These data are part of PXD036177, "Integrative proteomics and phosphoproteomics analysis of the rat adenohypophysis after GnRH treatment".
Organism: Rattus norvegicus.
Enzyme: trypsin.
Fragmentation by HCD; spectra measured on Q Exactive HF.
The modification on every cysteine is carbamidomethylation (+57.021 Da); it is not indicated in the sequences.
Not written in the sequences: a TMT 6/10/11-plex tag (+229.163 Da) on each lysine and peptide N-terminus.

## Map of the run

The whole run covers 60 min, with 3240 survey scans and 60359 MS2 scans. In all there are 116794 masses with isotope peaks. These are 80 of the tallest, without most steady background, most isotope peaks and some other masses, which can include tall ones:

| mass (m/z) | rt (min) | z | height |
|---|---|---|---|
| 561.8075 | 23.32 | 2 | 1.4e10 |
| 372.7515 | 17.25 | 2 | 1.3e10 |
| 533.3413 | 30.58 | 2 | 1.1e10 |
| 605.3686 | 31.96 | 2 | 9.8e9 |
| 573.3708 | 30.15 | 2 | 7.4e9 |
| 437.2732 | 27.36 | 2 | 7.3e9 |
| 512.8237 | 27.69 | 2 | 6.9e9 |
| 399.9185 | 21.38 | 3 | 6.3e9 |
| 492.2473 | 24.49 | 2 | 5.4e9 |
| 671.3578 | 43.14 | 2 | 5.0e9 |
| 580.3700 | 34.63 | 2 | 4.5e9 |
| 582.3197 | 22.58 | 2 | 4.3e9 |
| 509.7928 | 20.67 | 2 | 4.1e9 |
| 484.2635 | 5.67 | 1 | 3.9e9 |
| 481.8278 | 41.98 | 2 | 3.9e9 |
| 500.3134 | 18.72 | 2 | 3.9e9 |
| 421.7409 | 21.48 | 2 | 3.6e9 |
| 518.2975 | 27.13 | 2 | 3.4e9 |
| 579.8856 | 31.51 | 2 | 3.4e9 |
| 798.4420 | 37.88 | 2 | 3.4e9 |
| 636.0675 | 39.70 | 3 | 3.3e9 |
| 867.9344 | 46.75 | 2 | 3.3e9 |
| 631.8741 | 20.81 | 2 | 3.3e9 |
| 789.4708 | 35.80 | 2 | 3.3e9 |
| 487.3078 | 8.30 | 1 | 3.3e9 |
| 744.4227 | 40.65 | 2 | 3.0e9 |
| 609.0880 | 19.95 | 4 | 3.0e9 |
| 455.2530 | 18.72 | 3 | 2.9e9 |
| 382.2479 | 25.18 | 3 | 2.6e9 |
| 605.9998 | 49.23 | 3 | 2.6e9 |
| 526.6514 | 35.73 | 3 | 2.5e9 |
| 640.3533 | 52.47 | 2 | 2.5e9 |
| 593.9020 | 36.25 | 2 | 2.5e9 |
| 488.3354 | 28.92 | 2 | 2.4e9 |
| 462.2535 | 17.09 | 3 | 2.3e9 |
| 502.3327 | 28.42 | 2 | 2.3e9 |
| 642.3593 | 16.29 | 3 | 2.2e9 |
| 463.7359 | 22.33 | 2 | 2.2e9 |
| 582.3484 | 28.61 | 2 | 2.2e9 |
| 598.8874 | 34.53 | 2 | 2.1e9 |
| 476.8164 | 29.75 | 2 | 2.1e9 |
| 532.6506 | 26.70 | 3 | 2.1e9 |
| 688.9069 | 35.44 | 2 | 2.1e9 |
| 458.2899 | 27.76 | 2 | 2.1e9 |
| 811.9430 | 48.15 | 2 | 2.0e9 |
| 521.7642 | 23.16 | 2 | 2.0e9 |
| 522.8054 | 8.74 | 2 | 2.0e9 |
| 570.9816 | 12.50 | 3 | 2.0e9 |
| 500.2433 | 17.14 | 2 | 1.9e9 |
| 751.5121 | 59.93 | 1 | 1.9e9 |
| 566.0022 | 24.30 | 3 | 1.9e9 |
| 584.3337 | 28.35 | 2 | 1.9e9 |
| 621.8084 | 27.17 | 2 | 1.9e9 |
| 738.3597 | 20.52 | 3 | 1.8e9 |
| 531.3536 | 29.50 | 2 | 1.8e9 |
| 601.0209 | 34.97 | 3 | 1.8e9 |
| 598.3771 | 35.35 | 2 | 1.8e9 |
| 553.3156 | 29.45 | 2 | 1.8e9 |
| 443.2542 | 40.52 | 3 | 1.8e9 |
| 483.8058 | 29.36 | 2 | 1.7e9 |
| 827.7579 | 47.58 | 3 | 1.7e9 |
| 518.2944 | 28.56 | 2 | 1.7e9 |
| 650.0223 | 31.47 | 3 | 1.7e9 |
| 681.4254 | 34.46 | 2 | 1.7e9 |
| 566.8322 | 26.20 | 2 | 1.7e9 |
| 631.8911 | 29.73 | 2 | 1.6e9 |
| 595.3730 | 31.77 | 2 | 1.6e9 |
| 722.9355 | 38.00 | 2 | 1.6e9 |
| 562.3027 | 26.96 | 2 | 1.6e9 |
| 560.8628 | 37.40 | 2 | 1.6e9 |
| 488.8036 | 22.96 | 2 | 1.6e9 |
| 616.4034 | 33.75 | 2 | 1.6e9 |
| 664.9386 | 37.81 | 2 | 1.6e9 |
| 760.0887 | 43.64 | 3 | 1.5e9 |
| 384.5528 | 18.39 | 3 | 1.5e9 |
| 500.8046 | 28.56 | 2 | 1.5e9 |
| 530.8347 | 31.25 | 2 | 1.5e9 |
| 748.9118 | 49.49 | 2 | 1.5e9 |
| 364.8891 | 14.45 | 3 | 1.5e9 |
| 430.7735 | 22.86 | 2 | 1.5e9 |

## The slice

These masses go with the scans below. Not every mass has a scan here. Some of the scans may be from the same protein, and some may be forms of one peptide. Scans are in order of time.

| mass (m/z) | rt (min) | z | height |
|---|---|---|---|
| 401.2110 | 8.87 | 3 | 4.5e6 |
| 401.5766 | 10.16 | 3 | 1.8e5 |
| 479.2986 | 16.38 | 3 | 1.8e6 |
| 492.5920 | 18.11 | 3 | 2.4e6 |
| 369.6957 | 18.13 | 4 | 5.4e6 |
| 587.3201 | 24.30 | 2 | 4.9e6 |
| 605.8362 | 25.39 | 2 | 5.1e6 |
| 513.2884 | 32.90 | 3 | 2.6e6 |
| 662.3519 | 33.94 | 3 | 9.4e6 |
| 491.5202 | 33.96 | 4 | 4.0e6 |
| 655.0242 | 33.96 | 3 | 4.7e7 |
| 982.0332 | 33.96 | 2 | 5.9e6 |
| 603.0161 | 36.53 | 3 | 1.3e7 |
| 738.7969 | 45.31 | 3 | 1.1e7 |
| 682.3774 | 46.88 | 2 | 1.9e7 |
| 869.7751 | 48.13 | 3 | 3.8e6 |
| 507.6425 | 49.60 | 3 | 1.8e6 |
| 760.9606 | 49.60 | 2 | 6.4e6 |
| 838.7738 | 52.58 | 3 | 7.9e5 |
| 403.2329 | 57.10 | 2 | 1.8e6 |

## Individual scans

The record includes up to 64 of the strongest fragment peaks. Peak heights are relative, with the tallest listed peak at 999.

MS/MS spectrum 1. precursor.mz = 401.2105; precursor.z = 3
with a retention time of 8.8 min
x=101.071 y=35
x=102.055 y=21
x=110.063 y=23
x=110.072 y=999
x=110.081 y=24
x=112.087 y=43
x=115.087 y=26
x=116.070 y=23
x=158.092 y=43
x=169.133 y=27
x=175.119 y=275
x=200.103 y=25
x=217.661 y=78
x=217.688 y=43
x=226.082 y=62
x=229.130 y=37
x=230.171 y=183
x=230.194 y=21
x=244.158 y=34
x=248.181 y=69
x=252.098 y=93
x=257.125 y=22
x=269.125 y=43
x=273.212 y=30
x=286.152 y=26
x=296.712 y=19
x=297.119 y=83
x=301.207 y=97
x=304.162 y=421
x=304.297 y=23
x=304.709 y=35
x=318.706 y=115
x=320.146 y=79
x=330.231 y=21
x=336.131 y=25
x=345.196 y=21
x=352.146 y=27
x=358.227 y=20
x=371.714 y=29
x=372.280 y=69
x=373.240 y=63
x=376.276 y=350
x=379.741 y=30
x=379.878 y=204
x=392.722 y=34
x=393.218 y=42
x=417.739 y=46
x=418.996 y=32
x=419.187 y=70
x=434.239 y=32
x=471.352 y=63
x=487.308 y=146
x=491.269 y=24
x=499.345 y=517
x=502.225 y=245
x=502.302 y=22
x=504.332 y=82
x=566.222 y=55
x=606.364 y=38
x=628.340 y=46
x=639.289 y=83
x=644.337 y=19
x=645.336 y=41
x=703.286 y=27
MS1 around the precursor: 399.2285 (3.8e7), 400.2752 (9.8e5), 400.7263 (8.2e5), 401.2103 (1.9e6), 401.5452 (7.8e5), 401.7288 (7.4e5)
Proposed sequence: AVVHM[+15.9949]DER (confidence 0.95)
From: ATP-dependent DNA/RNA helicase DHX36 (Dhx36, D4A2Z8)
Fragment assignments:
ion	m/z
immonium H	110.07
b3	499.35
y2	304.16
y1	175.12
y4-CH4SO	502.23
parent-CH4SO 3+	379.88
tag ion	230.17
b4 2+	318.71
b1	301.21
y5-CH4SO	639.29
y5-CH4SO 2+	320.15
y3	419.19
a2	372.28
a3	471.35
y4	566.22
immonium R-NH3	112.09
y1-NH3	158.09
a1	273.21
y5	703.29
y5 2+	352.15
y2-H2O	286.15
immonium E	102.06

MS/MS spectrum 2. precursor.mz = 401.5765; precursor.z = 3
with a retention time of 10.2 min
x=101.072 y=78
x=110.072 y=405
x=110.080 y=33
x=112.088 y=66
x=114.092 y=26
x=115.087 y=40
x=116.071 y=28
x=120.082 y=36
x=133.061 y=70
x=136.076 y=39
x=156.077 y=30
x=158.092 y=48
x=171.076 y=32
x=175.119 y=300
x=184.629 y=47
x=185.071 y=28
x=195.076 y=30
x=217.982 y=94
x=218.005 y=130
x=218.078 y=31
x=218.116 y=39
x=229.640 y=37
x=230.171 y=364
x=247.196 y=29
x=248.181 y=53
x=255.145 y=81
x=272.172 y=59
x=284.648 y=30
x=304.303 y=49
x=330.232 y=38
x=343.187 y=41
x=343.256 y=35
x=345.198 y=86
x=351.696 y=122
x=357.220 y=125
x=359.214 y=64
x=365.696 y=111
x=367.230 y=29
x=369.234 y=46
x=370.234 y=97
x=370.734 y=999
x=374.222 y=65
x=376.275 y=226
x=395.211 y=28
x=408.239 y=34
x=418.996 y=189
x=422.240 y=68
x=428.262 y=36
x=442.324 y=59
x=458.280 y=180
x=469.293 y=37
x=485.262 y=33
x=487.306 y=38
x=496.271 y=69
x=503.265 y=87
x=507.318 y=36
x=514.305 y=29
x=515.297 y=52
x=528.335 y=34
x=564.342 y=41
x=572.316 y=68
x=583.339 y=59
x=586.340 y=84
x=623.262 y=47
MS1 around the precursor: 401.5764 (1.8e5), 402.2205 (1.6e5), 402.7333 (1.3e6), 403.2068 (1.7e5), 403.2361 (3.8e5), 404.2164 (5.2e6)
Proposed sequence: EVQFVVPR (confidence 0.50)
From: Tandem C2 domains nuclear protein (Tc2n, Q5M7U8), if the peptide is right
Fragment assignments:
ion	m/z
tag ion	230.17
y1	175.12
b2	458.28
b3	586.34
y2-NH3	255.15
immonium Q	101.07
immonium R-NH3	112.09
b1	359.21
y2	272.17
y1-NH3	158.09
immonium F	120.08

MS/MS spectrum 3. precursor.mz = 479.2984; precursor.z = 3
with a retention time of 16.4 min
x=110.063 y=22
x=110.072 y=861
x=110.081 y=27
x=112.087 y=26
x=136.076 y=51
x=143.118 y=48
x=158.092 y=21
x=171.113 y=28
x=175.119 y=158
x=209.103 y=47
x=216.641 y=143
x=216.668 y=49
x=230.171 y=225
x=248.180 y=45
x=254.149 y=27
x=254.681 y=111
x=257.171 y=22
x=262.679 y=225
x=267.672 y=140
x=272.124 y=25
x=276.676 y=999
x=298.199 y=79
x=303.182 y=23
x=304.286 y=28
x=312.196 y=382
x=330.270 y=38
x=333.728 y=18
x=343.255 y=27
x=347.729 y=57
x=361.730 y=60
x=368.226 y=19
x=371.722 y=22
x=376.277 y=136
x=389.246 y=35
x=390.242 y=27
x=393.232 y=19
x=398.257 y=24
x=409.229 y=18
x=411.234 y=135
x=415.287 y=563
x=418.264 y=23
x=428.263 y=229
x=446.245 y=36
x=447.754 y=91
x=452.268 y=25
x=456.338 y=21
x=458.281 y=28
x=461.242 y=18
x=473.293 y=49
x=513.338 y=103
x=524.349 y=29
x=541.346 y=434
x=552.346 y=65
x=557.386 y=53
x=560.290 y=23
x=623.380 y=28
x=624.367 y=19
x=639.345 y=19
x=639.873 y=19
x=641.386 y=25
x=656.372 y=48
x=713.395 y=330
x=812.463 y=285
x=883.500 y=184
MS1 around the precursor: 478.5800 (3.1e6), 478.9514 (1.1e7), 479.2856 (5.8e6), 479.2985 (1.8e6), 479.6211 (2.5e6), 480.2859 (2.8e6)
Proposed sequence: LLTHTQHK (confidence 0.99)
From: RNA helicase (Dhx57, A0A0G2JZH9)
Fragment assignments:
ion	m/z
immonium H	110.07
tag ion	230.17
y1	376.28
y2	513.34
b4 2+	347.73
b3	557.39
parent-H2O 3+	473.29
b5-H2O 2+	389.25
y3-H2O	623.38
b1	343.26
y3	641.39
b5 2+	398.26
y2 2+	257.17
y4 2+	371.72
b2	456.34
y3-NH3	624.37

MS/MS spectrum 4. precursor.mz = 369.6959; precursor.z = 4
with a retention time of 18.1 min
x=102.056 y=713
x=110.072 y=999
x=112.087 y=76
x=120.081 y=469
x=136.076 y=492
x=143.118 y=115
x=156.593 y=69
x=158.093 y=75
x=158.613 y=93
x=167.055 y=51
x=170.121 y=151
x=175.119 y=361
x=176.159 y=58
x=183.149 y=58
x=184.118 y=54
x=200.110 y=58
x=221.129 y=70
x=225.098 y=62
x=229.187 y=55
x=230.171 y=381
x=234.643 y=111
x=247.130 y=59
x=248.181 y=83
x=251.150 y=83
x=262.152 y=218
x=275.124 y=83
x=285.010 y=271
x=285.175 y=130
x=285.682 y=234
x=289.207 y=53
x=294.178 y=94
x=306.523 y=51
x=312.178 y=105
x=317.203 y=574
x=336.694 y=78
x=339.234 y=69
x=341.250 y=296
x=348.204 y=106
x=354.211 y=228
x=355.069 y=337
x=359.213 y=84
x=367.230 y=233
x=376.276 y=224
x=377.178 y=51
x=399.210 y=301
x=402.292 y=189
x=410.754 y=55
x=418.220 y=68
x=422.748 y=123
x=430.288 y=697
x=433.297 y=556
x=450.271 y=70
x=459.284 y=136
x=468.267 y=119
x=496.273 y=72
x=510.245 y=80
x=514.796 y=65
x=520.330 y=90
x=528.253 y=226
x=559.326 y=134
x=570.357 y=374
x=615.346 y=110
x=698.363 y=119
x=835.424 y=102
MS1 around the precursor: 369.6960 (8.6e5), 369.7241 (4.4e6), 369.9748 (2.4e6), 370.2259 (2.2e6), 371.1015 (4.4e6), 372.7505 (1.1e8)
Proposed sequence: HTFYGIESHR (confidence 0.99)
From: tRNA 4-demethylwyosine synthase (AdoMet-dependent) (Tyw1, A0ABZ3NNP0)
Fragment assignments:
ion	m/z
immonium H	110.07
immonium E	102.06
immonium Y	136.08
immonium F	120.08
tag ion	230.17
y1	175.12
y3	399.21
b1	367.23
y4	528.25
y6	698.36
b2 2+	234.64
b3	615.35
y2	312.18
b5	835.42
y4-H2O	510.25
immonium R-NH3	112.09
y1-NH3	158.09
b2-H2O	450.27
y2 2+	156.59
a1	339.23
b5 2+	418.22
y3 2+	200.11
b1 2+	184.12

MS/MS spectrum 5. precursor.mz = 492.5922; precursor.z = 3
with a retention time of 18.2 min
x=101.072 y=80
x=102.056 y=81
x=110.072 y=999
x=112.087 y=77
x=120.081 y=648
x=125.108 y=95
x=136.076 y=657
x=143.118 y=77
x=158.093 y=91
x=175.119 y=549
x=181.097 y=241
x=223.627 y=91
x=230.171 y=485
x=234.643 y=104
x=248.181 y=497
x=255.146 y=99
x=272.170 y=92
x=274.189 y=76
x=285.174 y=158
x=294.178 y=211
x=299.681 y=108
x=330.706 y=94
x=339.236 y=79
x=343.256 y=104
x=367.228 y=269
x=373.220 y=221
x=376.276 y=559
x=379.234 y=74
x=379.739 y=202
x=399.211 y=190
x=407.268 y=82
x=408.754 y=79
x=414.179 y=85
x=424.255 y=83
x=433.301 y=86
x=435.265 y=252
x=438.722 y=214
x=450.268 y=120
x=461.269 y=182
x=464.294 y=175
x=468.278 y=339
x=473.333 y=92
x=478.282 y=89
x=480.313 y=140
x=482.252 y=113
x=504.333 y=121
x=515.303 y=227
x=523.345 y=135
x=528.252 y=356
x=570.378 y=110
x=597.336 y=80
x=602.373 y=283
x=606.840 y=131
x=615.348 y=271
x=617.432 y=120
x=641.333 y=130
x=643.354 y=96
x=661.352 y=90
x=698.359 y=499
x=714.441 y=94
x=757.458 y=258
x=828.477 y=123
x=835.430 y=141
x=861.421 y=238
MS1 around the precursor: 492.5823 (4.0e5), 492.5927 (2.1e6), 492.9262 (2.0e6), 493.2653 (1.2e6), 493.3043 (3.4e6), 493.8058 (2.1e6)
The same neutral mass as scan 4, at another charge and at about the same time. Recurring here: scan 4's b1, b2 2+, b3, b5, y1, y3, y4 and y6.
Proposed sequence: HTFYGIESHR (confidence 0.99)
From: tRNA 4-demethylwyosine synthase (AdoMet-dependent) (Tyw1, A0ABZ3NNP0)
Fragment assignments:
ion	m/z
immonium H	110.07
immonium Y	136.08
immonium F	120.08
y1	175.12
y6	698.36
tag ion	230.17
y4	528.25
b2	468.28
b3	615.35
b1	367.23
y7	861.42
y3	399.21
b5	835.43
y5	641.33
b2-H2O	450.27
b2 2+	234.64
y1-NH3	158.09
immonium E	102.06
b3-H2O	597.34
a1	339.24
immonium R-NH3	112.09

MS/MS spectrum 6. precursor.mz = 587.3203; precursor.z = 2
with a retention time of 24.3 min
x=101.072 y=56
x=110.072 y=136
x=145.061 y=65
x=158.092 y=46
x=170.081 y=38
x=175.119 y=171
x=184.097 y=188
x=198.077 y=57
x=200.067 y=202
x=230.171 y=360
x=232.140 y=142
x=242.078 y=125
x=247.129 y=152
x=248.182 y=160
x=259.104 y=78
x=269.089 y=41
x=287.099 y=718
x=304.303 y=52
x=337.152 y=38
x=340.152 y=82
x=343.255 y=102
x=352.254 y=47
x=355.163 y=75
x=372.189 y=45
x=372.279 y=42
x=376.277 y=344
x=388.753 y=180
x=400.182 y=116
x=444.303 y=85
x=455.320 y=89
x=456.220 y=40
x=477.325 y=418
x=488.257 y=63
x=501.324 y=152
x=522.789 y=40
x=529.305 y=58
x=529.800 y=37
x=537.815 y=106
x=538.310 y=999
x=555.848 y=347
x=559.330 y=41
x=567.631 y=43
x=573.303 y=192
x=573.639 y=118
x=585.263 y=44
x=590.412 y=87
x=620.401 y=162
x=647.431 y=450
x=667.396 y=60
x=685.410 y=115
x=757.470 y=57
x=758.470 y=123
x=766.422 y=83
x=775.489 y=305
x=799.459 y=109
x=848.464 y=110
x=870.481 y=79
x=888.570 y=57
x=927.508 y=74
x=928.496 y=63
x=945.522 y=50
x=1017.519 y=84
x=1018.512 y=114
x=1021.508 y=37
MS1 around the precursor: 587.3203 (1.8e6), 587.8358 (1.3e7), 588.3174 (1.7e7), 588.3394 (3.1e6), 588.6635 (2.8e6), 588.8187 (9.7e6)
Proposed sequence: no confident match

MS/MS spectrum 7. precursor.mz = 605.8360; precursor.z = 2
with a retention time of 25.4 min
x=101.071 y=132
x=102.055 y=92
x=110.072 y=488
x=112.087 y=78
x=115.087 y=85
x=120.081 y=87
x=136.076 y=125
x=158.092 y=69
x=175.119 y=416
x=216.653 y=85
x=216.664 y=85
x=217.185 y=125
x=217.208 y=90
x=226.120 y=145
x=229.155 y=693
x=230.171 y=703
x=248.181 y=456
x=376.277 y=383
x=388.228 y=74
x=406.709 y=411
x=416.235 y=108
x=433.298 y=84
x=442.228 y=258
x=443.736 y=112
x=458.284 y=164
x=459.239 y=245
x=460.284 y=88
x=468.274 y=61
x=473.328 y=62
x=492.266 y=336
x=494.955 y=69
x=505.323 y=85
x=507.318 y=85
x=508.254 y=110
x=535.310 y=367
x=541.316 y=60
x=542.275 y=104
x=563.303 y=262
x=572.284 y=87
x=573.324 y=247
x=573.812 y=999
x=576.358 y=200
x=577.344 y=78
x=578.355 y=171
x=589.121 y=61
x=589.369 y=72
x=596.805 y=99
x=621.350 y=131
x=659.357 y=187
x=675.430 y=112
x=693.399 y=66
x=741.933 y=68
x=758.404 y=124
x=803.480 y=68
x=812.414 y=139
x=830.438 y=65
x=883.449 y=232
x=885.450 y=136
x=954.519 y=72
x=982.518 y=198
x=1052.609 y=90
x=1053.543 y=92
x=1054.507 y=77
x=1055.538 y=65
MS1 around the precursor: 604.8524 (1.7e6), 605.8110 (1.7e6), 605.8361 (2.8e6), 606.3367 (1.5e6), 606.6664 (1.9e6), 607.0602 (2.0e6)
Proposed sequence: THTQDAVPL (confidence 0.90)
From: Fumarate hydratase, mitochondrial (Fh, P14408)
Fragment assignments:
ion	m/z
tag ion	230.17
y2	229.16
immonium H	110.07
b5 2+	406.71
b6 2+	442.23
b6	883.45
b7	982.52
b5	812.41
immonium Q	101.07
a7	954.52
b2	468.27

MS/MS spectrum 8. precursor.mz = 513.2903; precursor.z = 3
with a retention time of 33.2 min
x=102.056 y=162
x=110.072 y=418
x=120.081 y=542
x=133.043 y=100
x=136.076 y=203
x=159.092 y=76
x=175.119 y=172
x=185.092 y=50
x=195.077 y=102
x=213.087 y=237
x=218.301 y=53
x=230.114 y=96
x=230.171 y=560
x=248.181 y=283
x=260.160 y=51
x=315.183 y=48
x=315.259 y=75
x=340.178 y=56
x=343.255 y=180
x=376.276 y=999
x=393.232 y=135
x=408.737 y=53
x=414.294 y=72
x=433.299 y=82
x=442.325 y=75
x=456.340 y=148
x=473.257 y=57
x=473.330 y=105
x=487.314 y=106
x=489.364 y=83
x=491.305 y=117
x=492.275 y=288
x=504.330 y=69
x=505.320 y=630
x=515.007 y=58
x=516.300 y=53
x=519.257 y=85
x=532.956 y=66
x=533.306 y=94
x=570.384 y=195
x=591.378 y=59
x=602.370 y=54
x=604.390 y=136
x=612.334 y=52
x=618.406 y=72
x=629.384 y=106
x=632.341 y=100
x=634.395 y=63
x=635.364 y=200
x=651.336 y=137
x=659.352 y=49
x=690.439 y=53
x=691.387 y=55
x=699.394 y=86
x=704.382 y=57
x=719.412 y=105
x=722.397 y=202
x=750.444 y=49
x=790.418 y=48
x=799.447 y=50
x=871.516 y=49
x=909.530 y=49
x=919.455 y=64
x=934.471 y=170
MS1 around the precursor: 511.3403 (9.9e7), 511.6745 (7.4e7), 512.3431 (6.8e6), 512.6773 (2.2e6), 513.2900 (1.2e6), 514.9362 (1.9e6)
Proposed sequence: YIESPDVEK (confidence 0.99)
From: Transcription initiation factor TFIID subunit 7 (Taf7, A0A8I6ABH9)
Fragment assignments:
ion	m/z
y1	376.28
y2	505.32
tag ion	230.17
immonium Y	136.08
b4	722.40
b3	635.36
b6	934.47
immonium E	102.06
y3	604.39
b1	393.23
y2-H2O	487.31
y4	719.41
b4-H2O	704.38
y5 2+	408.74
y5-NH3	799.45

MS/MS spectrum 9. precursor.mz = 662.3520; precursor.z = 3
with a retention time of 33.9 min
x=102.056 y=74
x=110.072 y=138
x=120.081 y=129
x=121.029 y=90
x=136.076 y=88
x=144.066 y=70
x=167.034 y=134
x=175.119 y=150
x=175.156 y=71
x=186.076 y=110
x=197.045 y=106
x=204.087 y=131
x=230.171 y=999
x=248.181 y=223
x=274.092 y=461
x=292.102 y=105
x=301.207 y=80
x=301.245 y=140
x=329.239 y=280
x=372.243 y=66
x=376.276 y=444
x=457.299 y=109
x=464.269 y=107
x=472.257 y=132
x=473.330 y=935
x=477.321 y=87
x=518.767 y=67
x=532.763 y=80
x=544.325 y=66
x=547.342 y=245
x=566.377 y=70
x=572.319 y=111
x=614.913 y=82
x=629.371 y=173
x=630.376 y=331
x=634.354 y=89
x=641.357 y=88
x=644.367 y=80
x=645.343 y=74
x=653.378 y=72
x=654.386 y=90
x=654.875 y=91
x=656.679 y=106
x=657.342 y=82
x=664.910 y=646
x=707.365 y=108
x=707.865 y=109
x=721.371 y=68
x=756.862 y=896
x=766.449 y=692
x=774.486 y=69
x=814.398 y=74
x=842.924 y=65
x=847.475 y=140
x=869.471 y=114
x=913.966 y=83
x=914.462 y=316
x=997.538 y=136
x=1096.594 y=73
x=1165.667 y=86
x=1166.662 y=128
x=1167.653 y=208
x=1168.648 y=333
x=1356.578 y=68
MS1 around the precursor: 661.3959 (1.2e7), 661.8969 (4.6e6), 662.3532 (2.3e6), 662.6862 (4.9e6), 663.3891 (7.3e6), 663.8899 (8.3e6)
Proposed sequence: AAAEVNQEYGLDPK with a sodium ion in place of a proton (+21.982 Da) (unlocalised) (confidence 0.30)
From: Fumarate hydratase, mitochondrial (Fh, P14408), if the peptide is right
Fragment assignments:
ion	m/z
tag ion	230.17
y2	473.33
y1	376.28
b4	572.32
y10 2+ isotope	707.87
y10 2+	707.37
parent-NH3 3+	656.68
immonium Y	136.08
b1	301.21
immonium E	102.06
b5-H2O	653.38
b2	372.24
y13 2+	842.92

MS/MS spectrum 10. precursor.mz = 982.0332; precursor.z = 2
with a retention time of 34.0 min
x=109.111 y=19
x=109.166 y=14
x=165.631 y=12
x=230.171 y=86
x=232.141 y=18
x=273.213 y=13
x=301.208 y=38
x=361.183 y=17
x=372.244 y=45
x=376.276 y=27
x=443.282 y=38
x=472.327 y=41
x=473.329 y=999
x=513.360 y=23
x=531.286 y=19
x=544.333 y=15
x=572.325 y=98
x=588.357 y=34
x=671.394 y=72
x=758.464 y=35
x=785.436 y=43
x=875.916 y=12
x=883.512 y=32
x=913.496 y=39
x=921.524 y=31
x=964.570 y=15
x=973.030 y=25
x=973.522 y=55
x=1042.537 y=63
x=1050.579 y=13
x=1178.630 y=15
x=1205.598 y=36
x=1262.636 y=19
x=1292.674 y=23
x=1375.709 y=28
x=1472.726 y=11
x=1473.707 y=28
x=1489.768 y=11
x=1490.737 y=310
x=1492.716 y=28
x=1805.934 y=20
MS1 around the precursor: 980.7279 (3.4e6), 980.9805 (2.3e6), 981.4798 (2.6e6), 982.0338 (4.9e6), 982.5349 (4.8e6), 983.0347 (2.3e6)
Proposed sequence: AAAEVNQEYGLDPK (confidence 0.99)
From: Fumarate hydratase, mitochondrial (Fh, P14408)
Fragment assignments:
ion	m/z
y2	473.33
b12	1490.74
b4	572.33
tag ion	230.17
b5	671.39
b8	1042.54
parent-NH3 2+	973.52
b2	372.24
b6	785.44
b7	913.50
b3	443.28
b1	301.21
b9	1205.60
y5	758.46
y3	588.36
y6	921.52
b12-NH3	1473.71
b11	1375.71
y1	376.28
parent-H2O 2+	973.03
y9	1292.67
a4	544.33
y8	1178.63
a1	273.21
b12-H2O	1472.73

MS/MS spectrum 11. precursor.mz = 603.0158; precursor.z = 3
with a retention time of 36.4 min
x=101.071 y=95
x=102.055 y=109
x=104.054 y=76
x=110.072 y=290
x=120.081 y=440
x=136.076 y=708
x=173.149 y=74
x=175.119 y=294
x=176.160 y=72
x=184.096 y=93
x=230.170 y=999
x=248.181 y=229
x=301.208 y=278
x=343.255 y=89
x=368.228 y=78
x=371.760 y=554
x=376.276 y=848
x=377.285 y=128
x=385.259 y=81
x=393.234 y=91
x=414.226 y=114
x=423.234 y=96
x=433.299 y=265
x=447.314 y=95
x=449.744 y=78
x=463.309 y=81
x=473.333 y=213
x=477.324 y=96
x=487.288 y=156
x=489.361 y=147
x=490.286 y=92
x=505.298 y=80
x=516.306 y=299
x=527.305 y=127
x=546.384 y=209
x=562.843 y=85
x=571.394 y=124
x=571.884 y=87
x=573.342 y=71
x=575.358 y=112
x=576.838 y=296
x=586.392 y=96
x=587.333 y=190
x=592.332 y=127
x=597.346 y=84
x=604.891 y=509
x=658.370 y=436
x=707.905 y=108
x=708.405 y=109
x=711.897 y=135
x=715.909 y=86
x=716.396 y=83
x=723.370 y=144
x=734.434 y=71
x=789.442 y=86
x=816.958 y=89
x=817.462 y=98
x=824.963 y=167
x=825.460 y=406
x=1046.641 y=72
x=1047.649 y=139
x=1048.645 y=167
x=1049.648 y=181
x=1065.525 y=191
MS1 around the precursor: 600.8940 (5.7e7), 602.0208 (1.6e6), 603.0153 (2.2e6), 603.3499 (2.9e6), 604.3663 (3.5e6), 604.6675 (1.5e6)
Proposed sequence: FSQMVQDKPLR (confidence 0.98)
From: Coiled-coil domain-containing protein 86 (Ccdc86, Q5XIB5)
Fragment assignments:
ion	m/z
tag ion	230.17
y4 2+	371.76
immonium F	120.08
y1	175.12
b7	1065.53
b4	723.37
b8 2+	711.90
b3	592.33
b10 2+ isotope	817.46
immonium Q	101.07
b10 2+	816.96
y10 2+	715.91
parent-NH3 3+	597.35
y3	385.26
y3-NH3	368.23
immonium M	104.05

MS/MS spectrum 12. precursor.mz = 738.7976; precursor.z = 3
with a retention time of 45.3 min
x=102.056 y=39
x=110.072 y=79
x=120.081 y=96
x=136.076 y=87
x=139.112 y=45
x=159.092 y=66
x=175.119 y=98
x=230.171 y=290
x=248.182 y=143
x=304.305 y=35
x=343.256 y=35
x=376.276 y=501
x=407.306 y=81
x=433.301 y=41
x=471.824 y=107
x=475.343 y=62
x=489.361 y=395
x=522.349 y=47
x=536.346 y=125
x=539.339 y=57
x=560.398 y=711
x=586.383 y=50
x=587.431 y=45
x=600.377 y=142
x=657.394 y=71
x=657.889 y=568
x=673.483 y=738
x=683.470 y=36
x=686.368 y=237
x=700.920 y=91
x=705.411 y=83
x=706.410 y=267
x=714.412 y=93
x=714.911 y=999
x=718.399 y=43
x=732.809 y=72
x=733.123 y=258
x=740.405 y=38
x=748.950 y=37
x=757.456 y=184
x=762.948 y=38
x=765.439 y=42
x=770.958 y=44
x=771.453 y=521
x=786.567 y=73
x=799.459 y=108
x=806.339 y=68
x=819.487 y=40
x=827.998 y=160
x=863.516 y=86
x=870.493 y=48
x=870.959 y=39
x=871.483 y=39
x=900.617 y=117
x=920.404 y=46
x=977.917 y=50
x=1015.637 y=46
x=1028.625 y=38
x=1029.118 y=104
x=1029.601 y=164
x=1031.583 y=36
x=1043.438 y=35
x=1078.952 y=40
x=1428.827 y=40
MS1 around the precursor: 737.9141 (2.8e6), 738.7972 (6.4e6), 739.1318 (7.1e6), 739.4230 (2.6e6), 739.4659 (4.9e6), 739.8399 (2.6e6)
Proposed sequence: KLIEEQDNIIALK (confidence 0.99)
From: Guanylate-binding protein 2 (Gbp2, Q63663)
Fragment assignments:
ion	m/z
b8 2+	714.91
y4	673.48
y3	560.40
b7 2+	657.89
b9 2+	771.45
y1	376.28
y2	489.36
tag ion	230.17
parent-NH3 3+	733.12
b10 2+	828.00
b6 2+	600.38
b5 2+	536.35
y6	900.62
b4 2+	471.82
b11 2+	863.52
b3 2+	407.31
y5	786.57
y7	1015.64
b1	587.43
b10-NH3 2+	819.49
b8	1428.83
immonium E	102.06
b9-NH3 2+	762.95

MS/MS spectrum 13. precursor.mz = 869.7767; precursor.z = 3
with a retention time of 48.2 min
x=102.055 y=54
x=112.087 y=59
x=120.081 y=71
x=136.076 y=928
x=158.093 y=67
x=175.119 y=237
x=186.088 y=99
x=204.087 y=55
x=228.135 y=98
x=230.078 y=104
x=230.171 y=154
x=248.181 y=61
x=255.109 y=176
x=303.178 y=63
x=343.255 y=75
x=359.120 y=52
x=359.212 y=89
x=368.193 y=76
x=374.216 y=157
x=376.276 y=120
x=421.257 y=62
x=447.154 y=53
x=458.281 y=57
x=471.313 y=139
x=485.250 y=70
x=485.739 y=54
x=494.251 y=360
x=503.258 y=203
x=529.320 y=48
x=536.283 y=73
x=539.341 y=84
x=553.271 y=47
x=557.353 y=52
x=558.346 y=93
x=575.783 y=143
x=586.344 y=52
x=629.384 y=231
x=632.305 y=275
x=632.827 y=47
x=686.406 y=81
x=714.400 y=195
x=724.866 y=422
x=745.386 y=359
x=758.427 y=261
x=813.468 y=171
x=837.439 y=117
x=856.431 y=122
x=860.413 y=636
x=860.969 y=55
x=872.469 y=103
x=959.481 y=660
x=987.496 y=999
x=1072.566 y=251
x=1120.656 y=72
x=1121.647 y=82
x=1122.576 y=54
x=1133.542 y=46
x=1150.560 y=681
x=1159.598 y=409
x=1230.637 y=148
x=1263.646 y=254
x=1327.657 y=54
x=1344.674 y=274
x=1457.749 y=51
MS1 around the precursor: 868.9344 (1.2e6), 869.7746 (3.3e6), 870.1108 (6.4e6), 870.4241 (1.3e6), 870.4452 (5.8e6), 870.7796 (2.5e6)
Proposed sequence: LQSAENDYINASLVDIEEAQR (confidence 0.99)
From: Tyrosine-protein phosphatase non-receptor type 2 (Ptpn2, P35233)
Fragment assignments:
ion	m/z
b7	987.50
immonium Y	136.08
b8	1150.56
y8	959.48
y7	860.41
y10	1159.60
y6	745.39
y5	632.31
y12	1344.67
b5	758.43
b9	1263.65
y9	1072.57
y1	175.12
b4	629.38
y4	503.26
y3	374.22
tag ion	230.17
y11	1230.64
b2	471.31
int. ND	230.08
b6	872.47
int. NA	186.09
int. IN	228.14
b3	558.35
b1	343.26
y4-H2O	485.25
y1-NH3	158.09
y2	303.18
immonium R-NH3	112.09
immonium E	102.06
y12-NH3	1327.66
int. END	359.12
b8-NH3	1133.54

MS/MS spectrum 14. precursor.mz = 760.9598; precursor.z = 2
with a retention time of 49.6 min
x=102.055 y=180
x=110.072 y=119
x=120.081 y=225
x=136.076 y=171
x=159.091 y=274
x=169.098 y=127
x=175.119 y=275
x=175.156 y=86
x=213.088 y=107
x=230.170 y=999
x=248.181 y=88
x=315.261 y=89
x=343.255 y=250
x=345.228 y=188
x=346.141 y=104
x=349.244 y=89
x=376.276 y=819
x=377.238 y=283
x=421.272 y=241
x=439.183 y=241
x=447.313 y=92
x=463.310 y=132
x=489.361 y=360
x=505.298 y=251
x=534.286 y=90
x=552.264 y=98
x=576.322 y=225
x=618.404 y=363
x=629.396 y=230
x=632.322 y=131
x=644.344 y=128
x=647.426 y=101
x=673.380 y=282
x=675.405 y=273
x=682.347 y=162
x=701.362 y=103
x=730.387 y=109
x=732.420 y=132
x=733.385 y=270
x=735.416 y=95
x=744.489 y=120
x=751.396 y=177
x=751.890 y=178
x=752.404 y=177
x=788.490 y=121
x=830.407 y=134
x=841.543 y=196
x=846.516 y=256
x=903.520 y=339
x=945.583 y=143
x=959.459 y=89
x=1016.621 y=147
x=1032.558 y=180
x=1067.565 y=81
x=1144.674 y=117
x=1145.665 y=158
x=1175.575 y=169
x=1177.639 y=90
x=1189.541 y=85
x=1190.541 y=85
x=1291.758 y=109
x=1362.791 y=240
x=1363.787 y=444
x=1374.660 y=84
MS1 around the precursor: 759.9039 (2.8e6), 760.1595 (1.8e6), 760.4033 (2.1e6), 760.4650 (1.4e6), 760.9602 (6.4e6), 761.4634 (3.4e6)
Proposed sequence: FQAVLDELK (confidence 0.99)
From: Transcription initiation factor TFIID subunit 7 (Taf7, A0A8I6ABH9)
Fragment assignments:
ion	m/z
tag ion	230.17
y1	376.28
y3	618.40
y2	489.36
b6	903.52
b1	377.24
b4	675.41
y5	846.52
b2	505.30
immonium F	120.08
b7	1032.56
immonium E	102.06
y7	1016.62
y6	945.58
b5	788.49
y8	1144.67
a1	349.24

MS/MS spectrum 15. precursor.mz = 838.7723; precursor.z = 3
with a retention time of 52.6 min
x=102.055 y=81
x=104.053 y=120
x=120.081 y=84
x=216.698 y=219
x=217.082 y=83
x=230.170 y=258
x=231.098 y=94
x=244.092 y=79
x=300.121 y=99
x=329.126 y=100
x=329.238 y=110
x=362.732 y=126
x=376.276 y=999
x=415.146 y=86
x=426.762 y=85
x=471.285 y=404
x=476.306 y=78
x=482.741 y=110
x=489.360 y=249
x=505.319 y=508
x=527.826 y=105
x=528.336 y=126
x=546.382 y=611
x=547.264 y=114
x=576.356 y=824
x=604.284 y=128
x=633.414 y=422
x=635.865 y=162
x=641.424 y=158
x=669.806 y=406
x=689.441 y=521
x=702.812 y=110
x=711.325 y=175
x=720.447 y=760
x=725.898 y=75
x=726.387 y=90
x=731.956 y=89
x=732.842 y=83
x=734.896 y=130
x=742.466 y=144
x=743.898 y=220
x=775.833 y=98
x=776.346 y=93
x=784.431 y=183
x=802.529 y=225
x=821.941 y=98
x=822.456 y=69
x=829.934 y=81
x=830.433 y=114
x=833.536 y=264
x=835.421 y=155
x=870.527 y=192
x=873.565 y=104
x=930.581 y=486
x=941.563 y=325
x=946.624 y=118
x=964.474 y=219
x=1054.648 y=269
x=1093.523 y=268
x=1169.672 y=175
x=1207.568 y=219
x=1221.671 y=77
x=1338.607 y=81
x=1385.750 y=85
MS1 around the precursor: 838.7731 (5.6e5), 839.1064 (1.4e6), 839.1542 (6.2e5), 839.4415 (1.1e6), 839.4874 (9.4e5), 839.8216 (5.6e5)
Proposed sequence: VFGGMNEENMTELLSSGLK (confidence 0.99)
From: Muskelin (Mkln1, Q99PV3)
Fragment assignments:
ion	m/z
y1	376.28
y5	720.45
y3	546.38
y4	633.41
b8	1093.52
y6	833.54
tag ion	230.17
y2	489.36
b7	964.47
b9	1207.57
b6	835.42
immonium M	104.05
y7	946.62
b1	329.24
immonium F	120.08
immonium E	102.06
b10	1338.61
b2	476.31

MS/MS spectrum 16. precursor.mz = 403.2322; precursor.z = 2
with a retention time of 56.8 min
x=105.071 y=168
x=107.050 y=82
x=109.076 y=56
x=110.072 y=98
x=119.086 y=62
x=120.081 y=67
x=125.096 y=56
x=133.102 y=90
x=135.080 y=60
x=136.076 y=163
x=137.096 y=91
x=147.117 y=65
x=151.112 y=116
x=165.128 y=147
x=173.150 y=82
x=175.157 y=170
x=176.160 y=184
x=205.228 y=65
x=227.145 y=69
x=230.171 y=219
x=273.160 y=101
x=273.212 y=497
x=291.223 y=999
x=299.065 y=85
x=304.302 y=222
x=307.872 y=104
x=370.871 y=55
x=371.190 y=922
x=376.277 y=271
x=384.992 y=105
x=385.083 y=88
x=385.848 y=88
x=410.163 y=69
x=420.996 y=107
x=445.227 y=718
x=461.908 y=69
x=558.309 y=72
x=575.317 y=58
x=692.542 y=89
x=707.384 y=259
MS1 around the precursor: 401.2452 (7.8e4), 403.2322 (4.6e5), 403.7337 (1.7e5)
Proposed sequence: none found

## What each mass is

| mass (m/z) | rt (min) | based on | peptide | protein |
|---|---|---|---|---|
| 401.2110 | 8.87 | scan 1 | AVVHM[+15.9949]DER | Dhx36 |
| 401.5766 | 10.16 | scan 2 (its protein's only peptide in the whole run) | EVQFVVPR (only a guess) | Tc2n, if the peptide is right (rests on one peptide) |
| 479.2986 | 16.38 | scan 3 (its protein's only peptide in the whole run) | LLTHTQHK | Dhx57 (rests on one peptide) |
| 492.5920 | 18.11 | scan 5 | HTFYGIESHR | Tyw1 |
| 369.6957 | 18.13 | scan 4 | HTFYGIESHR | Tyw1 |
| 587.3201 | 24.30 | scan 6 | not assigned | - |
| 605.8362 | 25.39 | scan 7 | THTQDAVPL | Fh |
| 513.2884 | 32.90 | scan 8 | YIESPDVEK | Taf7 |
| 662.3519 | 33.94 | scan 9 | AAAEVNQEYGLDPK plus a sodium ion in place of a proton (+21.982 Da), site not determined (only a guess) | Fh, if the peptide is right |
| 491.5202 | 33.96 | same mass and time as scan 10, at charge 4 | AAAEVNQEYGLDPK | Fh |
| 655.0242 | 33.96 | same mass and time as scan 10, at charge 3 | AAAEVNQEYGLDPK | Fh |
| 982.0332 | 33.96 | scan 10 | AAAEVNQEYGLDPK | Fh |
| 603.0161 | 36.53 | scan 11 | FSQMVQDKPLR | Ccdc86 |
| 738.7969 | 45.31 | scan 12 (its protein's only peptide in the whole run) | KLIEEQDNIIALK | Gbp2 (rests on one peptide) |
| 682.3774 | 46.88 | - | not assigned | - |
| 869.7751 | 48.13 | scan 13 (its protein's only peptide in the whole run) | LQSAENDYINASLVDIEEAQR | Ptpn2 (rests on one peptide) |
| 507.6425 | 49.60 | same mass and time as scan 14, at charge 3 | FQAVLDELK | Taf7 |
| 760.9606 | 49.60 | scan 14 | FQAVLDELK | Taf7 |
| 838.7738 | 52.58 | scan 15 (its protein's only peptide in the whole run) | VFGGMNEENMTELLSSGLK | Mkln1 (rests on one peptide) |
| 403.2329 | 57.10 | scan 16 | not assigned | - |

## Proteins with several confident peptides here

- Scans 7 and 10: 2 peptides of Fumarate hydratase, mitochondrial (Fh, P14408). These scans cover residues 99-112 and 231-239 of its 507 residues. Scan 9 may belong here too.
- Scans 8 and 14: 2 peptides of Transcription initiation factor TFIID subunit 7 (Taf7, A0A8I6ABH9). These scans cover residues 156-164 and 310-318 of its 341 residues.